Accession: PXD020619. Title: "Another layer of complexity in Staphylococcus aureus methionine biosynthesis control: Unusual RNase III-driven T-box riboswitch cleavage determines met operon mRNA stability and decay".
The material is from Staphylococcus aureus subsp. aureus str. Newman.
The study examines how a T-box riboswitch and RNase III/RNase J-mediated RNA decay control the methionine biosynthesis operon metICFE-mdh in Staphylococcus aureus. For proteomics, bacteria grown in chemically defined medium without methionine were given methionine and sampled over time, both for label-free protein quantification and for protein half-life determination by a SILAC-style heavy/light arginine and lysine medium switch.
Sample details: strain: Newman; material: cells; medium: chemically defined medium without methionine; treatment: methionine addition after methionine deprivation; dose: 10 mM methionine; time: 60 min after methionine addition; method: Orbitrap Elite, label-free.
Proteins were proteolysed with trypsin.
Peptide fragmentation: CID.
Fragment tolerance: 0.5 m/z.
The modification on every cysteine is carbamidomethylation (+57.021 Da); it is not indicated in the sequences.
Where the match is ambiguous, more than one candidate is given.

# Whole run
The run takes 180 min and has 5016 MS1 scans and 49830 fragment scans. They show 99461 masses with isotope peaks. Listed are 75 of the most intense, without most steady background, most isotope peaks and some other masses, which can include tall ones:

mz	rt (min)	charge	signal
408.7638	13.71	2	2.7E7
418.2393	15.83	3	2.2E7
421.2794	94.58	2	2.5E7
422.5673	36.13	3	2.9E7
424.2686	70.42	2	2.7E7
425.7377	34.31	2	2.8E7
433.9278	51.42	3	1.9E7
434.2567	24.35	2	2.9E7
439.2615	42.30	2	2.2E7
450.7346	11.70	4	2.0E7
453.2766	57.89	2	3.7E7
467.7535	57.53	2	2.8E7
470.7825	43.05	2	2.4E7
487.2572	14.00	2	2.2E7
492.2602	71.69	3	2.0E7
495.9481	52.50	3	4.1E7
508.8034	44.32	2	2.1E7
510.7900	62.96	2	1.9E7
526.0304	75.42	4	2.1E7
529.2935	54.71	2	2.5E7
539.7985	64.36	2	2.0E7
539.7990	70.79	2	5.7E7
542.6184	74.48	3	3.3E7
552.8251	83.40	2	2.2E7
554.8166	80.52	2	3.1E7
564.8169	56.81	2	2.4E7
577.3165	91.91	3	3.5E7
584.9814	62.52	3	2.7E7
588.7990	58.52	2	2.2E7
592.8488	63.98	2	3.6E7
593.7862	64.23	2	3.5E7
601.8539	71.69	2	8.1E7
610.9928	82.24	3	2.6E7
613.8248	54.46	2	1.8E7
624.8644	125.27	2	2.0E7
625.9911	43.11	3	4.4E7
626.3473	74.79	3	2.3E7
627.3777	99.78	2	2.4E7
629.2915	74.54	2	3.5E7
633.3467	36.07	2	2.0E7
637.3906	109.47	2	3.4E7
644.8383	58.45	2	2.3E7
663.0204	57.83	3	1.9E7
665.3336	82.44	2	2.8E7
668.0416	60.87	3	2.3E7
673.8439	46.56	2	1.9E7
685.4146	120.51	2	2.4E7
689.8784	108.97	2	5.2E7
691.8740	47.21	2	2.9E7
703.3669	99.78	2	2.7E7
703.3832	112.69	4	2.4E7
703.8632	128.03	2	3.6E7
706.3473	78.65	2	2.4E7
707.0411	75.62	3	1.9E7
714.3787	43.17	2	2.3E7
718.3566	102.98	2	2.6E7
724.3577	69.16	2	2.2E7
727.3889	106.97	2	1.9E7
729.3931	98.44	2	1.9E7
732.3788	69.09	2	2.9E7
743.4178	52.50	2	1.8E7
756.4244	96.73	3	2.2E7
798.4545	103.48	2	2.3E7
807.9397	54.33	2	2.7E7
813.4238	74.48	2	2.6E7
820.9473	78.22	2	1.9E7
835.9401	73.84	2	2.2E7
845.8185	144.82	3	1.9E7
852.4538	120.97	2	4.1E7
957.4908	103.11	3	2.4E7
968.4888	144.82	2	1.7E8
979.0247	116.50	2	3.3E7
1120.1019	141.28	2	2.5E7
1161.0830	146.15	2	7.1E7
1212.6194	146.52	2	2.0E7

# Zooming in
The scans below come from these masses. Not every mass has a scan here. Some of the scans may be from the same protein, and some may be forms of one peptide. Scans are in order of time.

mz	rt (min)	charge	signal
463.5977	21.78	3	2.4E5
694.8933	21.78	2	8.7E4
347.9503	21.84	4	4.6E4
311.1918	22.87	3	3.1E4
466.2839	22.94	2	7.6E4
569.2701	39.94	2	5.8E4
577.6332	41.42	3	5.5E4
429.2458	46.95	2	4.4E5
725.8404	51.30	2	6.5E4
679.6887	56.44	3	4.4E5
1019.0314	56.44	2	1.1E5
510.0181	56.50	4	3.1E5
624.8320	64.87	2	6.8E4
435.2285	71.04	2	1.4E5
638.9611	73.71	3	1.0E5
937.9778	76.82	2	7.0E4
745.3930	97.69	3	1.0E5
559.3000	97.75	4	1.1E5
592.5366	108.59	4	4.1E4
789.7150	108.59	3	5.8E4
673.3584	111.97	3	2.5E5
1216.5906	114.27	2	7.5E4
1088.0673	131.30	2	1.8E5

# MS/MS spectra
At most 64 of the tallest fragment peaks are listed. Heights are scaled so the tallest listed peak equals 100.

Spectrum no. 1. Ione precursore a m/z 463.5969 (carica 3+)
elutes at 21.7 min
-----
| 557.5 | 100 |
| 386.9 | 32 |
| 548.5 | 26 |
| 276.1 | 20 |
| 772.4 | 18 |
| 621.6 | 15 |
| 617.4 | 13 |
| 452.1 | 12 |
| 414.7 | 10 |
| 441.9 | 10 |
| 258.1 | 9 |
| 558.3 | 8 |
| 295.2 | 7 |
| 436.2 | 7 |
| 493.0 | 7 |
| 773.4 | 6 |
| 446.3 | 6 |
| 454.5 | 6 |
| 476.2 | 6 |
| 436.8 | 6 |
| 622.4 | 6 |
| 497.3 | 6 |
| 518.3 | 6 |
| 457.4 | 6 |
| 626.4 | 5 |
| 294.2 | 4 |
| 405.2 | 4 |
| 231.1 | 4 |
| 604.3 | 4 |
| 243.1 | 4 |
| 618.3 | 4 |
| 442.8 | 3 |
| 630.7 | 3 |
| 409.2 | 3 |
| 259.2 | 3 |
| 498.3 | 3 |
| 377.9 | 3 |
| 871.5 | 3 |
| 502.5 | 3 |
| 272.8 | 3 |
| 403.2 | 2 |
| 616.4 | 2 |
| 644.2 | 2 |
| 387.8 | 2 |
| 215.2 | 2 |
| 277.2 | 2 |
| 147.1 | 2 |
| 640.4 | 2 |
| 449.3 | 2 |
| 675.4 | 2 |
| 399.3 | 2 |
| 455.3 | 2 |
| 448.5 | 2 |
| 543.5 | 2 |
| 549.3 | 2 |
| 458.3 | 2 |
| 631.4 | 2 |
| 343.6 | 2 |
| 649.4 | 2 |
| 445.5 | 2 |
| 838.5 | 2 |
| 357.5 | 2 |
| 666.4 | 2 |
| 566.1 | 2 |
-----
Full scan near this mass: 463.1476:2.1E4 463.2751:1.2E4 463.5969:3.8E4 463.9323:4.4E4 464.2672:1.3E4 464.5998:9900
Possible peptides:
  FKEIVPAKAEEK	almost certain, 99%
Protein: UPF0223 protein NWMN_0963 (NWMN_0963, A6QFV3)
Matched peaks:
ion	m/z
y1	147.1
y2 or b2	276.1
y7(2+)	386.9
y11(3+)	414.7
y4	476.2
b4	518.3
b10-H2O(2+) or y10-H2O(2+)	548.5
y10(2+) or b10(2+)	557.5
y5	604.3
b5	617.4
b5+i	618.3
y11(2+)	621.6
y6	675.4
y7	772.4
y7+i	773.4
y8	871.5

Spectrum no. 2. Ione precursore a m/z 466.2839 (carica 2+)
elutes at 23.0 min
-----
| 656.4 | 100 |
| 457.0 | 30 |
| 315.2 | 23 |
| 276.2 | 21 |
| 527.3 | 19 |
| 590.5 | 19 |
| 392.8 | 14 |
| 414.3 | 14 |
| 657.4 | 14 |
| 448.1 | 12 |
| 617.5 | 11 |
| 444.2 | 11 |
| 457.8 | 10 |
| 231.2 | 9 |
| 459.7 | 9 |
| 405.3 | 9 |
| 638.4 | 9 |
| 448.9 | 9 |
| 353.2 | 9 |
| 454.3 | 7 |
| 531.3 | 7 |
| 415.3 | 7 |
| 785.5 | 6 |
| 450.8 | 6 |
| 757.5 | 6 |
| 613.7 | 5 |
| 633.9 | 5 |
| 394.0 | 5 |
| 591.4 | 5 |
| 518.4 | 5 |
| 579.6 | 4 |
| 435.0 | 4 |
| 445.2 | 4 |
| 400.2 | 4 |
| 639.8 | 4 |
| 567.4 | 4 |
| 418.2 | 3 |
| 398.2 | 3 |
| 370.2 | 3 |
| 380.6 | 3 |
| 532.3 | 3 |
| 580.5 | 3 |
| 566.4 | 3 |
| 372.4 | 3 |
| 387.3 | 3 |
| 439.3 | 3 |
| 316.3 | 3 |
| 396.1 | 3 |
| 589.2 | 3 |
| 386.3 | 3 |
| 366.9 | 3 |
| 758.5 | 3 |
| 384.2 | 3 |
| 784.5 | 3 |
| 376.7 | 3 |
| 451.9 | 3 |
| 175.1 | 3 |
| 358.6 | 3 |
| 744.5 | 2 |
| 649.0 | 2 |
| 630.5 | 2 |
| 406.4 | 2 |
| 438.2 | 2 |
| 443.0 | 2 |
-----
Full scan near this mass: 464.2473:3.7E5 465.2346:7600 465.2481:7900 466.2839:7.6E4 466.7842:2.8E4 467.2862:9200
Relative to scan 1, the neutral mass is about 457.22 Da lighter. Shared peaks include scan 1's b4 and b5. Shifted by that mass, divided by the ion's charge: scan 1's y7 to 315.2 (y3 here), y8 to 414.3 (y4 here), y11(2+) to 392.8 (y7(2+) here).
Possible peptides:
  FKEIVPAK	almost certain, 99%
Protein: UPF0223 protein NWMN_0963 (NWMN_0963, A6QFV3)
Matched peaks:
ion	m/z
b2	276.2
y3	315.2
y7(2+)	392.8
b3	405.3
b3+i	406.4
y4	414.3
b4	518.4
y5	527.3
b5	617.5
y6-H2O	638.4
y6	656.4
y6+i	657.4
a7	757.5
y7	784.5
b7	785.5

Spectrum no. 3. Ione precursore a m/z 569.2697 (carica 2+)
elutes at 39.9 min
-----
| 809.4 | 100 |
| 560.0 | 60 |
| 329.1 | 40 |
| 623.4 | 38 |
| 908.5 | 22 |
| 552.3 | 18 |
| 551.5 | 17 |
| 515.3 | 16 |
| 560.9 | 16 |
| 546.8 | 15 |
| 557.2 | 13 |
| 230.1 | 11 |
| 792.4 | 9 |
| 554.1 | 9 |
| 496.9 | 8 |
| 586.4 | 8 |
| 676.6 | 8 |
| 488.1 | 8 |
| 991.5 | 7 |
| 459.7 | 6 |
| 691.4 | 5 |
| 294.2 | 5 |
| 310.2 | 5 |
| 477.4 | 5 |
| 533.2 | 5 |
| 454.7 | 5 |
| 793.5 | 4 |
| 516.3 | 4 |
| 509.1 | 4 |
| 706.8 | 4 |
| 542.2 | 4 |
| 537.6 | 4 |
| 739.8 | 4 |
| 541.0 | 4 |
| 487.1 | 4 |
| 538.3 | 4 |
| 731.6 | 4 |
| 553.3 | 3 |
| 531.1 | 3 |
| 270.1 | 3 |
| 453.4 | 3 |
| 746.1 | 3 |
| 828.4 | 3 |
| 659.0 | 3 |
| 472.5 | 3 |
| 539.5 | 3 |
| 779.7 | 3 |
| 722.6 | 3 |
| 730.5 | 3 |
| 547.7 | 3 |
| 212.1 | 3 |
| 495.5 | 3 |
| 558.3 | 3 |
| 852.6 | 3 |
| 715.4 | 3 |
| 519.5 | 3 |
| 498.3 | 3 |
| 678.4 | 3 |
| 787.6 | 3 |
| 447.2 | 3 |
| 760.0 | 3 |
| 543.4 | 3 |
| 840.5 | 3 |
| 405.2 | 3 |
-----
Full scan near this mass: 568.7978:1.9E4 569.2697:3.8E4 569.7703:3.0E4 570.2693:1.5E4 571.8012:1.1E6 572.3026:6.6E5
Possible peptides:
  NDVWANQYK	almost certain, 99%
Protein: NADH-dependent flavin oxidoreductase (NWMN_0826, A0A0H3KBS1)
Matched peaks:
ion	m/z
b2-H2O	212.1
b2	230.1
y2	310.2
b3	329.1
b4-NH3	498.3
b4	515.3
b4+i	516.3
y4	552.3
y4+i	553.3
precursor-H2O(2+)	560.0
b5	586.4
y5	623.4
y6-NH3	792.4
y6-NH3+i	793.5
y6	809.4
b7	828.4
y7	908.5
b8	991.5

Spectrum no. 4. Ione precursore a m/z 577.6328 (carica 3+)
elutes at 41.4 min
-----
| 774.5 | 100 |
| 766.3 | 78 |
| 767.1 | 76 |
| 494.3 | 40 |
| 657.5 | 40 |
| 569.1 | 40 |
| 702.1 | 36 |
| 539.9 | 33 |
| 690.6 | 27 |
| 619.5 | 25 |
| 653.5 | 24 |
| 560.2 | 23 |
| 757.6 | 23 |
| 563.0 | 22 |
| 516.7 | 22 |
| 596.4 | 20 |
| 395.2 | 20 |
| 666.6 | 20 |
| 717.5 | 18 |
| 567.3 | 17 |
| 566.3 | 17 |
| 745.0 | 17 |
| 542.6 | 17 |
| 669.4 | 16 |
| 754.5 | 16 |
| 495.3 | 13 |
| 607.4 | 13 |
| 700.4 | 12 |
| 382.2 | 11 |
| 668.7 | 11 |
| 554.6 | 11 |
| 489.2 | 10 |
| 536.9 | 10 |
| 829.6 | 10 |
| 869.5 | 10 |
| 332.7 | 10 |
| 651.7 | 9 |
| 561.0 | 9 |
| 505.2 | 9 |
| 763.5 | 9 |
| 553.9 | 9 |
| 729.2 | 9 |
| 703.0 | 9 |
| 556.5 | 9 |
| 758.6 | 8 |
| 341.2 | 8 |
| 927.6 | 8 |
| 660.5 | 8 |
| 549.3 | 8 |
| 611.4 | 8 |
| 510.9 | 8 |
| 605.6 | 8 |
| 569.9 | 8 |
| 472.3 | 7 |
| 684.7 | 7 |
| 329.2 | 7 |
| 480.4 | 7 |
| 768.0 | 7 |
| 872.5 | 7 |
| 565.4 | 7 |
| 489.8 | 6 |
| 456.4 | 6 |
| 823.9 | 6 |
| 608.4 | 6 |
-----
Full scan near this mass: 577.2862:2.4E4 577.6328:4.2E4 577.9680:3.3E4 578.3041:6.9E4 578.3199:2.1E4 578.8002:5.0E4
Possible peptides:
  AKEAYGNKDFIVGYR	almost certain, 99%
Protein: NADH-dependent flavin oxidoreductase (NWMN_0826, A0A0H3KBS1)
Matched peaks:
ion	m/z
b3	329.2
b4-H2O	382.2
y3	395.2
b9-H2O(2+)	480.4
b9(2+)	489.2
y4	494.3
y4+i	495.3
y9(2+)	556.5
b10(2+) or b5	563.0
y5	607.4
y5+i	608.4
b11(2+)	619.5
y11(2+)	666.6
y12(2+)	702.1
y6	754.5
y13(2+)	766.3
y7	869.5

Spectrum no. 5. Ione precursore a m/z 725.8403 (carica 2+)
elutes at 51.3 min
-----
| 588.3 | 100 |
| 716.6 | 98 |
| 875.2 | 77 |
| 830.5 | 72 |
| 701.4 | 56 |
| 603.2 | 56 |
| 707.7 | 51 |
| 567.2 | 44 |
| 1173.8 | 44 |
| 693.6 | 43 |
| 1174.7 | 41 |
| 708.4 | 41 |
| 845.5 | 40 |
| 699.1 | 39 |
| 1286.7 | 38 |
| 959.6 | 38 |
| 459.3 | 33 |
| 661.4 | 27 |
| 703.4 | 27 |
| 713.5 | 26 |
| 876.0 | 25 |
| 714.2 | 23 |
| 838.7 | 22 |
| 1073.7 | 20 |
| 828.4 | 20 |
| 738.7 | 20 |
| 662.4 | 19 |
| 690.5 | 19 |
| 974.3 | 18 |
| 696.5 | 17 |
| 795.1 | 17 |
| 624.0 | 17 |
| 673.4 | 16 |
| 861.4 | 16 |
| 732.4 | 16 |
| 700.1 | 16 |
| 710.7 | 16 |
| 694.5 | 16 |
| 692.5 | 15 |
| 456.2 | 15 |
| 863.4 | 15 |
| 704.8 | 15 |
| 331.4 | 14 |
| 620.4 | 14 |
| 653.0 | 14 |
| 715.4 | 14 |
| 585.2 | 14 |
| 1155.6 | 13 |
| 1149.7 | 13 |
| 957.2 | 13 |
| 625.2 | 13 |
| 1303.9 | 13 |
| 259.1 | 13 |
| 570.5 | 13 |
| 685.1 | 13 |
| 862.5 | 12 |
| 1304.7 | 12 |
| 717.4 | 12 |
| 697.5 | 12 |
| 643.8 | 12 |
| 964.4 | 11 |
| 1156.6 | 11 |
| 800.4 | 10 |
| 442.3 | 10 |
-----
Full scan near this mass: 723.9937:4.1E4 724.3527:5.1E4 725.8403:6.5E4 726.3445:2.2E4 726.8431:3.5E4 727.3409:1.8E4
Possible peptides:
  EM[+15.9949]TNEEIEQAIK	almost certain, 99%
Protein: NADH-dependent flavin oxidoreductase (NWMN_0826, A0A0H3KBS1)
Matched peaks:
ion	m/z
b2-H2O	259.1
y3	331.4
y4-NH3	442.3
y4	459.3
y5	588.3
b5-H2O	603.2
y11(2+)	661.4
y6	701.4
precursor-H2O(2+)	716.6
b6-H2O	732.4
y7	830.5
b7	863.4
y8	959.6
b8-H2O	974.3
y9	1073.7
b11-H2O	1286.7

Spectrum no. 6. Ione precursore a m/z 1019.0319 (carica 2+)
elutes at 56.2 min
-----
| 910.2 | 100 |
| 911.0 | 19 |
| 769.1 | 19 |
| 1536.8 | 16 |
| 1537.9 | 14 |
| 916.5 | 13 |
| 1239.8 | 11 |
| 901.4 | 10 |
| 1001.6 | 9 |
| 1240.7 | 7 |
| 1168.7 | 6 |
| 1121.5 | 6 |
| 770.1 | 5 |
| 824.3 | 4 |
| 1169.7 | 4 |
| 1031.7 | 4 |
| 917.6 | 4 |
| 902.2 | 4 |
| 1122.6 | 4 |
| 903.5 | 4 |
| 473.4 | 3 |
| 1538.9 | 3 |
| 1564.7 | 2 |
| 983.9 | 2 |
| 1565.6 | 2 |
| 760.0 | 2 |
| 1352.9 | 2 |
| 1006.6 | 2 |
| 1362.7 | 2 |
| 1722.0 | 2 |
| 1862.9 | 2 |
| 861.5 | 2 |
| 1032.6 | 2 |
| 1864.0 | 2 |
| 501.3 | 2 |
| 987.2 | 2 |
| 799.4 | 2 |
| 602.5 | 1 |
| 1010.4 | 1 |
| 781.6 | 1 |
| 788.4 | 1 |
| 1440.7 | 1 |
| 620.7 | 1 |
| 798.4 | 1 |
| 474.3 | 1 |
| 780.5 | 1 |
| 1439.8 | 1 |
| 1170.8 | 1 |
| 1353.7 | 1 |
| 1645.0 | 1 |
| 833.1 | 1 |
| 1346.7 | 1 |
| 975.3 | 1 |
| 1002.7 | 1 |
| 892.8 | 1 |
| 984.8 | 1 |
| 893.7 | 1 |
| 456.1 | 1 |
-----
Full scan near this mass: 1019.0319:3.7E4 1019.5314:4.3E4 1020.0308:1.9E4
Possible peptides:
  AFPGQPSIAHDSNIEGLKR	almost certain, 99%
Protein: NADH-dependent flavin oxidoreductase (NWMN_0826, A0A0H3KBS1)
Matched peaks:
ion	m/z
y14(2+)	769.1
y17-H2O(2+) or y17-NH3(2+)	901.4
y17(2+)	910.2
y8	916.5
y8+i	917.6
y18(2+)	983.9
y9	1031.7
y9+i	1032.6
b11	1121.5
b11+i	1122.6
y10	1168.7
y10+i	1169.7
y11	1239.8
y11+i	1240.7
y14	1536.8
y14+i	1537.9
b15	1564.7
b15+i	1565.6

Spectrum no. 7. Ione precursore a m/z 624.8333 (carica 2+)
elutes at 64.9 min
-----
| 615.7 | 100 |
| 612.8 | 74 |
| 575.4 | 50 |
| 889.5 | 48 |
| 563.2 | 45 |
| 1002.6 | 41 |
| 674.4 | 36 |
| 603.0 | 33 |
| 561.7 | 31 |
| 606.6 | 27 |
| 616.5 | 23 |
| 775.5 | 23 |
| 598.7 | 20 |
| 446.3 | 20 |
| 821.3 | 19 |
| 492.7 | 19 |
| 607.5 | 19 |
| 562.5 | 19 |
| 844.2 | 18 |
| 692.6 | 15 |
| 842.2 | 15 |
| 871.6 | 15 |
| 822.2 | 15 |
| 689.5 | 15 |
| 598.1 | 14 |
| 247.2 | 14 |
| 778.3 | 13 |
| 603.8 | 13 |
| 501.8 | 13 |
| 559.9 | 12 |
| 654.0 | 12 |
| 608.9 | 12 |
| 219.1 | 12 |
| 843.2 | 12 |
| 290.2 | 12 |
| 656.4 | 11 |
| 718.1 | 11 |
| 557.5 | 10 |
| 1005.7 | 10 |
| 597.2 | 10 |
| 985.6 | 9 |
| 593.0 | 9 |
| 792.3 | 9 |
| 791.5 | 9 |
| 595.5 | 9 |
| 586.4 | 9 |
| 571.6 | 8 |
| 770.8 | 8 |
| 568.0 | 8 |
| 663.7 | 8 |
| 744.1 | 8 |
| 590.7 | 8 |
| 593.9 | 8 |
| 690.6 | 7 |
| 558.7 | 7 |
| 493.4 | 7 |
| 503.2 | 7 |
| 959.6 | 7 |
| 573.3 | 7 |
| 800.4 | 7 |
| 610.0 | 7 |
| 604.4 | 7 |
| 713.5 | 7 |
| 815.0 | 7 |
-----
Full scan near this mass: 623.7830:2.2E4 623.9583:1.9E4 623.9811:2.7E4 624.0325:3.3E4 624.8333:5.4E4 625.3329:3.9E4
Possible peptides:
  VFINTVEGVDR	almost certain, 99%
Protein: DNA helicase RecQ (recQ, A0A0H3KBH3)
Matched peaks:
ion	m/z
b2	247.2
y2	290.2
y4	446.3
y5	575.4
precursor-H2O(2+)	615.7
y6-H2O or b6-H2O	656.4
y6	674.4
y7	775.5
y8	889.5
b9	959.6
y9-NH3	985.6
y9	1002.6

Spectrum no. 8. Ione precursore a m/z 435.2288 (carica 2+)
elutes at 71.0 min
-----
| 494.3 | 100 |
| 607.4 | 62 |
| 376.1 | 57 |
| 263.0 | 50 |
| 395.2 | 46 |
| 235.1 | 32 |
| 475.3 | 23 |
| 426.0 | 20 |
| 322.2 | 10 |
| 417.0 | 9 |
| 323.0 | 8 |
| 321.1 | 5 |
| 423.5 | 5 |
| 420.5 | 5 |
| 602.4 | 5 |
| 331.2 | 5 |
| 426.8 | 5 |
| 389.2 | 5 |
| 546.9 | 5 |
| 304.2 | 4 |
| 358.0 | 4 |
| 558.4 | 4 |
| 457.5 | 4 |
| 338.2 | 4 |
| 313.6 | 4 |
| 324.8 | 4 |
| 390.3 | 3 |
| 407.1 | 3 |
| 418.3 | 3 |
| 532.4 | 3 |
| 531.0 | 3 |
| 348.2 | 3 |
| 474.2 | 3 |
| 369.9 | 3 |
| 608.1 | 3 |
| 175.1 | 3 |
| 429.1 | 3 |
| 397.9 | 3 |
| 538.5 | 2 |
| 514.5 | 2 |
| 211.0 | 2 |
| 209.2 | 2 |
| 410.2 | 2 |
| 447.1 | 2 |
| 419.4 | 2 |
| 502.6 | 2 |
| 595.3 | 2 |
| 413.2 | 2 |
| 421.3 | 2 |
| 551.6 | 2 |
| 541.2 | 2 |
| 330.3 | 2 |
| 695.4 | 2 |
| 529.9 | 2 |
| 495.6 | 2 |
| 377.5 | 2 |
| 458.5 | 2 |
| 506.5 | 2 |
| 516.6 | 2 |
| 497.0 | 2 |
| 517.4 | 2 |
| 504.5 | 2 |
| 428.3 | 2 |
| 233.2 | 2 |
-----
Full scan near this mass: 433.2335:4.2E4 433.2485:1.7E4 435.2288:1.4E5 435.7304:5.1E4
Compared with scan 4, the neutral mass is about 861.43 Da lighter. The peaks in common include scan 4's y3, y4 and y5.
Possible peptides:
  DFIVGYR	almost certain, 99%
Protein: NADH-dependent flavin oxidoreductase (NWMN_0826, A0A0H3KBS1)
Matched peaks:
ion	m/z
y1	175.1
a2	235.1
b2	263.0
y2	338.2
a3	348.2
b3	376.1
y3	395.2
precursor-H2O(2+)	426.0
b4	475.3
y4	494.3
b5	532.4
y5	607.4
b6	695.4

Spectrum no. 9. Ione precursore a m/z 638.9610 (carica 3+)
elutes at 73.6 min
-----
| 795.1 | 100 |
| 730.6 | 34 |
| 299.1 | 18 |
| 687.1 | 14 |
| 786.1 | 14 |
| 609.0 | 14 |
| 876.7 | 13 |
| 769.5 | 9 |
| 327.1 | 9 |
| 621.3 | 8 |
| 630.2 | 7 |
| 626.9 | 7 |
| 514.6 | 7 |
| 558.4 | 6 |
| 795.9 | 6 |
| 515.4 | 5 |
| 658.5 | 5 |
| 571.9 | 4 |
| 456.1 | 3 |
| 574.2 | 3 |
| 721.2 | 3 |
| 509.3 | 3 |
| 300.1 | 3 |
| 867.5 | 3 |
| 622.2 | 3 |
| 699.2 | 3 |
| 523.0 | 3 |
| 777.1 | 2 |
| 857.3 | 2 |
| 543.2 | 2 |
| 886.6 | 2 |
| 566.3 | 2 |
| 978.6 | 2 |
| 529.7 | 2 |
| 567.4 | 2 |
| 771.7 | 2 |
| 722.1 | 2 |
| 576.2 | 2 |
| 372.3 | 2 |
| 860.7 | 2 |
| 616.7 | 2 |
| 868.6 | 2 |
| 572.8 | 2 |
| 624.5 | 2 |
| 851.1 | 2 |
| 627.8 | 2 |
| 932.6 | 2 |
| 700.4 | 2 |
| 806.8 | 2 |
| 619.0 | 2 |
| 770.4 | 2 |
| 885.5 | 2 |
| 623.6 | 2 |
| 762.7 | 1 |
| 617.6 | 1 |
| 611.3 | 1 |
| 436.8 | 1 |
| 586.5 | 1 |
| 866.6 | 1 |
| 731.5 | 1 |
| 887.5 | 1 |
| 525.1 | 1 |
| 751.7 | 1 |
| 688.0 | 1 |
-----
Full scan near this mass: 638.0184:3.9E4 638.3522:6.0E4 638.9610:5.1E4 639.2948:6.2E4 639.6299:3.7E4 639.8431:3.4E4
Possible peptides:
  YYESGVTAGDFMGAYKR	almost certain, 99%
Protein: UPF0223 protein NWMN_0963 (NWMN_0963, A6QFV3)
Matched peaks:
ion	m/z
a2	299.1
b2	327.1
b3	456.1
y9(2+)	523.0
b4	543.2
y10(2+)	558.4
y11(2+)	609.0
y12(2+)	658.5
y13(2+)	687.1
b6	699.2
y14(2+)	730.6
y15-H2O(2+)	786.1
y15(2+)	795.1
y16(2+)	876.7

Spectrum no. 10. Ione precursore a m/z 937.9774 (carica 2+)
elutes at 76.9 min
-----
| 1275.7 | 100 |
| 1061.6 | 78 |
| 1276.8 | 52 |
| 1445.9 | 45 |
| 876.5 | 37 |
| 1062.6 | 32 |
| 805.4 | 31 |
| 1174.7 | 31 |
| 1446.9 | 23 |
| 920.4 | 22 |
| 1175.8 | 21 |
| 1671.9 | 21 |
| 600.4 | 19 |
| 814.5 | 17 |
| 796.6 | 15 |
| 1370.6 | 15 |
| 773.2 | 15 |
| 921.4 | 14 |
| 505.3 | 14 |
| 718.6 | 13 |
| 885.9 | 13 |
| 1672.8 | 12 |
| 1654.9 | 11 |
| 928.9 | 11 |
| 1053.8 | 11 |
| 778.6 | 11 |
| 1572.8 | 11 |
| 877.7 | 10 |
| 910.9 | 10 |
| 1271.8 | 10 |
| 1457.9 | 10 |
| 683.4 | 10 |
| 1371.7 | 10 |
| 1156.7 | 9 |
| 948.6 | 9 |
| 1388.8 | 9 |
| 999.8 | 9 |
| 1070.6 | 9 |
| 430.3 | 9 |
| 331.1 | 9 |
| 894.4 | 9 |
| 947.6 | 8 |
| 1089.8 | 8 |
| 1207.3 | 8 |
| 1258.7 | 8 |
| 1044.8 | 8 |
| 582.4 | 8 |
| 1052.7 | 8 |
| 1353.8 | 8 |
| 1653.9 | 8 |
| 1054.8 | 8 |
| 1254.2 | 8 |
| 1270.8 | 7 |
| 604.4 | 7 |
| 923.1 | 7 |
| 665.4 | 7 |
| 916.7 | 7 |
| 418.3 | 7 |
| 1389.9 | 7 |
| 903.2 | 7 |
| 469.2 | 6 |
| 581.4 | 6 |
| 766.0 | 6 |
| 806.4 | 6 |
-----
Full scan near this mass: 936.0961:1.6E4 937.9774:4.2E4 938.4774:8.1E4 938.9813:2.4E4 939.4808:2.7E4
Possible peptides:
  SQDVGITINAASNVSDVGK	almost certain, 99%
Protein: NADH-dependent flavin oxidoreductase (NWMN_0826, A0A0H3KBS1)
Matched peaks:
ion	m/z
b3	331.1
y4	418.3
b4	430.3
b5-H2O	469.2
y5	505.3
b6-H2O	582.4
b6	600.4
y6	604.4
b7-H2O	683.4
y7	718.6
y16(2+)	773.2
b8-H2O	796.6
y8	805.4
y8+i	806.4
b8	814.5
y9	876.5
y9+i	877.7
precursor-H2O(2+)	928.9
y10	947.6
b11-H2O	1052.7
y11	1061.6
y11+i	1062.6
b11	1070.6
y12-H2O	1156.7
y12	1174.7
y12+i	1175.8
y13-NH3	1258.7
b13	1271.8
y13	1275.7
y13+i	1276.8
b14-NH3	1353.8
b14	1370.6
y14	1388.8
y14+i	1389.9
y15	1445.9
y15+i	1446.9
b15	1457.9
b16	1572.8
b17-H2O	1653.9
b17-NH3	1654.9
b17	1671.9
b17+i	1672.8

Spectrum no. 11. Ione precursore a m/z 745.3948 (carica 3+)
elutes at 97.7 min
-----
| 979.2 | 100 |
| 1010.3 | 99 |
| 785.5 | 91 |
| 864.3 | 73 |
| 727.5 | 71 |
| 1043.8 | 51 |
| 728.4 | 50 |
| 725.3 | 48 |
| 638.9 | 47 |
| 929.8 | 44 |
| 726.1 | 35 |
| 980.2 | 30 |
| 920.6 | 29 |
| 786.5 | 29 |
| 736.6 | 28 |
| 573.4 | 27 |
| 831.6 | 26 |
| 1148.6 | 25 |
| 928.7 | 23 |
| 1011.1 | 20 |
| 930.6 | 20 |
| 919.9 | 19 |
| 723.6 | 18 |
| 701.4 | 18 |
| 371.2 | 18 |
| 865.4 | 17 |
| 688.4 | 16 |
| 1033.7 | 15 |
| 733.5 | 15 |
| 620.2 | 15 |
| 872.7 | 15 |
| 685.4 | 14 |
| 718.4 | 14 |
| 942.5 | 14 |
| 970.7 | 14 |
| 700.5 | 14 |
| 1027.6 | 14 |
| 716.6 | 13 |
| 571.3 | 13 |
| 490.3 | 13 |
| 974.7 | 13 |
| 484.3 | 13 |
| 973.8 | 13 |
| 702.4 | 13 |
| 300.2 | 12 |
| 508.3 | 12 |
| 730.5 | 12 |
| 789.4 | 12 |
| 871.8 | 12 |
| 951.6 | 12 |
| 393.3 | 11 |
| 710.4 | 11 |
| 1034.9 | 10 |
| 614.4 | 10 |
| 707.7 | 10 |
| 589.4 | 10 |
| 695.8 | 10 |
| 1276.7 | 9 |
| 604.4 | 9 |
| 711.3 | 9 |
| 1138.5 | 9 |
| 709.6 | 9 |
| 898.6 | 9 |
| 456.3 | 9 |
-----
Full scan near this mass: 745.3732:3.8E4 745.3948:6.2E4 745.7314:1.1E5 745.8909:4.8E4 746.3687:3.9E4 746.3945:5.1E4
Possible peptides:
  SKYEPLFDKVELPN[+0.9840]GVELR	almost certain, 98%
Protein: NADH-dependent flavin oxidoreductase (NWMN_0826, A0A0H3KBS1)
Matched peaks:
ion	m/z
y7(2+)	393.3
b4-H2O	490.3
b4	508.3
y5	573.4
b10(2+)	604.4
y12(2+)	685.4
y6	688.4
b6-NH3	701.4
b12-H2O(2+) or y18(3+)	716.6
b6	718.4
b12(2+)	725.3
y7	785.5
y7+i	786.5
b14(2+)	831.6
y15(2+)	864.3
y8	898.6
y16(2+)	928.7
y17(2+)	1010.3
y9	1027.6

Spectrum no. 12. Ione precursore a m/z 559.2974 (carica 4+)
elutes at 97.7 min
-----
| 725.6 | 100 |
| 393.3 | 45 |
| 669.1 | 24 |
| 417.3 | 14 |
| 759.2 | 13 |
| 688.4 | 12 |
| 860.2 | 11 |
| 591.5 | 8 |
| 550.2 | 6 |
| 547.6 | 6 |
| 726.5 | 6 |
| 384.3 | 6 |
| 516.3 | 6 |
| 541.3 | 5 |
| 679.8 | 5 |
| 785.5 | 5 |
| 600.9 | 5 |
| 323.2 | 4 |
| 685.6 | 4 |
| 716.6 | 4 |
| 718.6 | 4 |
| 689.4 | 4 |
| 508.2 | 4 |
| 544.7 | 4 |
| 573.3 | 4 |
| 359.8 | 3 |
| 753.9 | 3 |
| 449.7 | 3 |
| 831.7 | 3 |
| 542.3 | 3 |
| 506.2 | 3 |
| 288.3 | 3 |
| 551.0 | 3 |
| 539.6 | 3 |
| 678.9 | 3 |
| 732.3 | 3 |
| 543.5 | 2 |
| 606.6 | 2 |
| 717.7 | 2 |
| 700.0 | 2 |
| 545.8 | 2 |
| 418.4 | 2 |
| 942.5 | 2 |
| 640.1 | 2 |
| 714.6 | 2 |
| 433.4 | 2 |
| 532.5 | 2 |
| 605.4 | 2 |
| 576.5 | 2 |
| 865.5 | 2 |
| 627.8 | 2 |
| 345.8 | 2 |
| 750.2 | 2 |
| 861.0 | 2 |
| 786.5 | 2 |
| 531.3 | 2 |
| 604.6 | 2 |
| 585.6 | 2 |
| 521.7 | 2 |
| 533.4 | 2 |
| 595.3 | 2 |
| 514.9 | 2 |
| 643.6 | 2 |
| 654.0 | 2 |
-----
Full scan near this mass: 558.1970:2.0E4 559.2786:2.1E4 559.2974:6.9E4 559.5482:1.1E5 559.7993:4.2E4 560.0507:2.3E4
The same neutral mass as scan 11, at another charge and at about the same time. Recurring here: that scan's b4, b12(2+), y5, y6, y7 and y7(2+).
Possible peptides:
  SKYEPLFDKVELPN[+0.9840]GVELR	almost certain, 98%
Protein: NADH-dependent flavin oxidoreductase (NWMN_0826, A0A0H3KBS1)
Matched peaks:
ion	m/z
y2	288.3
y7(2+)	393.3
y3	417.3
y3+i	418.4
b4	508.2
y4	516.3
y5	573.3
b5	605.4
b11(2+)	669.1
y6	688.4
y6+i	689.4
b12(2+)	725.6
y13(2+)	759.2
y7	785.5
y7+i	786.5
b15(2+)	860.2

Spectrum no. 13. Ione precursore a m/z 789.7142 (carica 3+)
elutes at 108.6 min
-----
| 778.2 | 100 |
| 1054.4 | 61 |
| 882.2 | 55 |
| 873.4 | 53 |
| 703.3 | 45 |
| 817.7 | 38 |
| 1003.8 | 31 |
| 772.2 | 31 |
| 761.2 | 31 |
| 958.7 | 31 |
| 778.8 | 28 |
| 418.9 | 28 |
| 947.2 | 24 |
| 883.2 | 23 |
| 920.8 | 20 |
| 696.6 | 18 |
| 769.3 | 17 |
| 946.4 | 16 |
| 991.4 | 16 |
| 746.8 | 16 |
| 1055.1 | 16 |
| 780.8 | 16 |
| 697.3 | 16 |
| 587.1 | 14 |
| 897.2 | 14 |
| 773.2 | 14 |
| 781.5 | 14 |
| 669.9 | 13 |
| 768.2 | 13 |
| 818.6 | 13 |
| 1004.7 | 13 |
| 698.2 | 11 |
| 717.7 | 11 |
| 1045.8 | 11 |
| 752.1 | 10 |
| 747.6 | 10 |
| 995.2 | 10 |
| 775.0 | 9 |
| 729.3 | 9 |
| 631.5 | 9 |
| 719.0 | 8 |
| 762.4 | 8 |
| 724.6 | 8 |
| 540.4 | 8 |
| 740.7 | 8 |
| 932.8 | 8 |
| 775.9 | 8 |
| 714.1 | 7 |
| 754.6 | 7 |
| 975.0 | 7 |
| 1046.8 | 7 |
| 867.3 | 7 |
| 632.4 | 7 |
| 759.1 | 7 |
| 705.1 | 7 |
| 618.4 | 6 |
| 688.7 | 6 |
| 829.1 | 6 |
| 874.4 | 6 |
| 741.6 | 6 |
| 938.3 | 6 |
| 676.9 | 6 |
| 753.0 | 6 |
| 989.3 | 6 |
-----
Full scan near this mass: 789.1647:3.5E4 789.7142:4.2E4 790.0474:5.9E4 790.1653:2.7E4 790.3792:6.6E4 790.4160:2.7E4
Possible peptides:
  EMTNEEIEQAIKDFGEATRR	almost certain, 99%
Protein: NADH-dependent flavin oxidoreductase (NWMN_0826, A0A0H3KBS1)
Matched peaks:
ion	m/z
y7(2+)	418.9
y9(2+)	540.4
b5-H2O	587.1
y16(3+)	631.5
y12(2+)	696.6
y18(3+)	703.3
y19(3+)	746.8
y13(2+)	761.2
y14(2+)	817.7
y15(2+)	882.2
b16(2+)	932.8
y16(2+)	946.4
y17(2+)	1003.8
y18(2+)	1054.4

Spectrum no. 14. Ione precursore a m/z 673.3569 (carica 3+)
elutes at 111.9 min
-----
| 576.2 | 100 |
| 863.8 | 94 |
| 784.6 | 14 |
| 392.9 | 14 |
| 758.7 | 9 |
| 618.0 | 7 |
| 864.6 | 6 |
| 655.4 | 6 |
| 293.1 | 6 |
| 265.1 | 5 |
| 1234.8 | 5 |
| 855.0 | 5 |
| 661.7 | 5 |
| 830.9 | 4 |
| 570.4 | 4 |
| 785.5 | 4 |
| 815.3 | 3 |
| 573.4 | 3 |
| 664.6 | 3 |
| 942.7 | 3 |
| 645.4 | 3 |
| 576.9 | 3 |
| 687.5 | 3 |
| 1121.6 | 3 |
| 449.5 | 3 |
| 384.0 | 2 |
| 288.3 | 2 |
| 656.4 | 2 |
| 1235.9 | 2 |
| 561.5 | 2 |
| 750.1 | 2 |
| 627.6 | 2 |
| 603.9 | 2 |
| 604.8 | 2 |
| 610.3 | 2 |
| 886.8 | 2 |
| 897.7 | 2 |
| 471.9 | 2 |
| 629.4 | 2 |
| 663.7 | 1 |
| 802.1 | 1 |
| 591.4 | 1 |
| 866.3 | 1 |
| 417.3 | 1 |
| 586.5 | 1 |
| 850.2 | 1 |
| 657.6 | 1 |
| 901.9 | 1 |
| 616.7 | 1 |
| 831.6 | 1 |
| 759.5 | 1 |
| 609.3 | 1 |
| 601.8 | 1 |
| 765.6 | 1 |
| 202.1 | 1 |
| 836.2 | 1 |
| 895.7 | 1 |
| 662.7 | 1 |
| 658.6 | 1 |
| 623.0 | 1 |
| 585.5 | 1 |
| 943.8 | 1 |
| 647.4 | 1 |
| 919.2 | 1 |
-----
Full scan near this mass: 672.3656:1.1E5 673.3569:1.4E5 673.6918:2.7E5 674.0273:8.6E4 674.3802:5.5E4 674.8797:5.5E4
Against scan 12, the neutral mass is about 216.11 Da lighter. Recurring here: scan 12's y2, y5 and y7(2+). Moved by the same mass, divided by the ion's charge: scan 12's b12(2+) to 618.0 (b10(2+) here).
Possible peptides:
  YEPLFDKVELPNGVELR	almost certain, 99%
Protein: NADH-dependent flavin oxidoreductase (NWMN_0826, A0A0H3KBS1)
Matched peaks:
ion	m/z
a2	265.1
y2	288.3
b2	293.1
y7(2+)	392.9
y8(2+)	449.5
y5	573.4
y15(3+)	576.2
b10(2+)	618.0
y6	687.5
y13(2+)	758.7
y7	784.6
y7+i	785.5
y14(2+)	815.3
y15(2+)	863.8
b9	1121.6
b10	1234.8
b10+i	1235.9

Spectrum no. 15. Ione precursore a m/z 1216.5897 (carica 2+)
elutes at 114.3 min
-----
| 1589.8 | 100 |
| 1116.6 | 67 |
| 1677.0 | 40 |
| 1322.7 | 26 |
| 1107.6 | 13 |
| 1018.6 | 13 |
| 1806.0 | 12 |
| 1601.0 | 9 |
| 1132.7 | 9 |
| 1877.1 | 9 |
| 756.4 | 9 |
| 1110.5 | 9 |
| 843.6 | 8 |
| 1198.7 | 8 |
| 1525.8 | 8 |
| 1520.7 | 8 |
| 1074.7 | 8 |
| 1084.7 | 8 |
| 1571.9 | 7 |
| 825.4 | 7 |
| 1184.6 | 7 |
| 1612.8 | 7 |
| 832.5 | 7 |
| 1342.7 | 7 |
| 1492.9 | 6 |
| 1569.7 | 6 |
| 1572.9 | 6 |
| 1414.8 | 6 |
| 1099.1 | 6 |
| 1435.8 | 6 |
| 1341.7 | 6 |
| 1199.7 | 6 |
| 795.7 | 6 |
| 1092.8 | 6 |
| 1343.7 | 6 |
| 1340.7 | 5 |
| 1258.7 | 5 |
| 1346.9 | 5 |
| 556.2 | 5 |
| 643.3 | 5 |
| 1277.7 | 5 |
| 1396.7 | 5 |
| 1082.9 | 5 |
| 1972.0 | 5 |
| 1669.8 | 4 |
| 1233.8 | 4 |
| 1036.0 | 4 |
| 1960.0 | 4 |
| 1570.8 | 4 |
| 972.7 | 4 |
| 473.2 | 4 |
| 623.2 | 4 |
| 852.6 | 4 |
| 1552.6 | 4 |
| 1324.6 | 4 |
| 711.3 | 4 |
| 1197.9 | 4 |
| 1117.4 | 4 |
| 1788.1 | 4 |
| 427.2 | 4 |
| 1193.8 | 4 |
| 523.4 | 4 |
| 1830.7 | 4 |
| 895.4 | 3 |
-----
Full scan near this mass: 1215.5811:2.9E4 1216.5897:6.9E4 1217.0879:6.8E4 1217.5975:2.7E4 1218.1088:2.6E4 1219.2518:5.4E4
Possible peptides:
  LSPEEAESPGITM[+15.9949]EITEELVNK	almost certain, 99%
Protein: NADH-dependent flavin oxidoreductase (NWMN_0826, A0A0H3KBS1)
Matched peaks:
ion	m/z
b4	427.2
b5	556.2
b7	756.4
y14(2+)	795.7
b8-H2O	825.4
y7	832.5
b8	843.6
y9	1074.7
b11-H2O	1092.8
y20-H2O(2+)	1107.6
b11	1110.5
y20(2+)	1116.6
b12-H2O	1193.8
y11	1322.7
b13-H2O	1340.7
y12	1435.8
y13	1492.9
y14-H2O	1571.9
y14	1589.8
b15	1601.0
y15	1677.0
y16-H2O	1788.1
y16	1806.0
b17	1830.7
y17	1877.1
b18	1960.0

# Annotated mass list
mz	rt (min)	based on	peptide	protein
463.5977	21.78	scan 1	FKEIVPAKAEEK	NWMN_0963
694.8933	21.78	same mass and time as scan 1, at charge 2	FKEIVPAKAEEK	NWMN_0963
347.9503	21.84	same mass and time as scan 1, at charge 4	FKEIVPAKAEEK	NWMN_0963
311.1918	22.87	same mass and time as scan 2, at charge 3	FKEIVPAK	NWMN_0963
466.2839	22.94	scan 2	FKEIVPAK	NWMN_0963
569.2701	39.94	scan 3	NDVWANQYK	NADH-dependent flavin oxidoreductase (A0A0H3KBS1)
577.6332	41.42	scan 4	AKEAYGNKDFIVGYR	NADH-dependent flavin oxidoreductase (A0A0H3KBS1)
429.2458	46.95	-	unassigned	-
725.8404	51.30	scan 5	EM[+15.9949]TNEEIEQAIK	NADH-dependent flavin oxidoreductase (A0A0H3KBS1)
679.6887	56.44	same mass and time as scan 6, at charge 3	AFPGQPSIAHDSNIEGLKR	NADH-dependent flavin oxidoreductase (A0A0H3KBS1)
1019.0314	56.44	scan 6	AFPGQPSIAHDSNIEGLKR	NADH-dependent flavin oxidoreductase (A0A0H3KBS1)
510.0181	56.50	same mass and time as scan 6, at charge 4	AFPGQPSIAHDSNIEGLKR	NADH-dependent flavin oxidoreductase (A0A0H3KBS1)
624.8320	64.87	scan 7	VFINTVEGVDR	recQ
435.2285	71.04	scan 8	DFIVGYR	NADH-dependent flavin oxidoreductase (A0A0H3KBS1)
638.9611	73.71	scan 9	YYESGVTAGDFMGAYKR	NWMN_0963
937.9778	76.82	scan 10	SQDVGITINAASNVSDVGK	NADH-dependent flavin oxidoreductase (A0A0H3KBS1)
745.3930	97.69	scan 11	SKYEPLFDKVELPN[+0.9840]GVELR	NADH-dependent flavin oxidoreductase (A0A0H3KBS1)
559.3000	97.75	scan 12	SKYEPLFDKVELPN[+0.9840]GVELR	NADH-dependent flavin oxidoreductase (A0A0H3KBS1)
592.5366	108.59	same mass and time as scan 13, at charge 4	EMTNEEIEQAIKDFGEATRR	NADH-dependent flavin oxidoreductase (A0A0H3KBS1)
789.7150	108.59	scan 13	EMTNEEIEQAIKDFGEATRR	NADH-dependent flavin oxidoreductase (A0A0H3KBS1)
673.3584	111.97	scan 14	YEPLFDKVELPNGVELR	NADH-dependent flavin oxidoreductase (A0A0H3KBS1)
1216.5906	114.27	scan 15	LSPEEAESPGITM[+15.9949]EITEELVNK	NADH-dependent flavin oxidoreductase (A0A0H3KBS1)
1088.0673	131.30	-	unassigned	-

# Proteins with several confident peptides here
- Scans 1, 2 and 9: 3 peptides of UPF0223 protein NWMN_0963 (NWMN_0963, A6QFV3). These scans cover residues 29-57 of its 91 residues.
- Scans 3, 4, 5, 6, 8, 10, 11, 12, 13, 14 and 15: 10 peptides of NADH-dependent flavin oxidoreductase (NWMN_0826, A0A0H3KBS1). These scans cover residues 3-21, 52-89, 143-162, 193-201 and 213-249 of its 375 residues.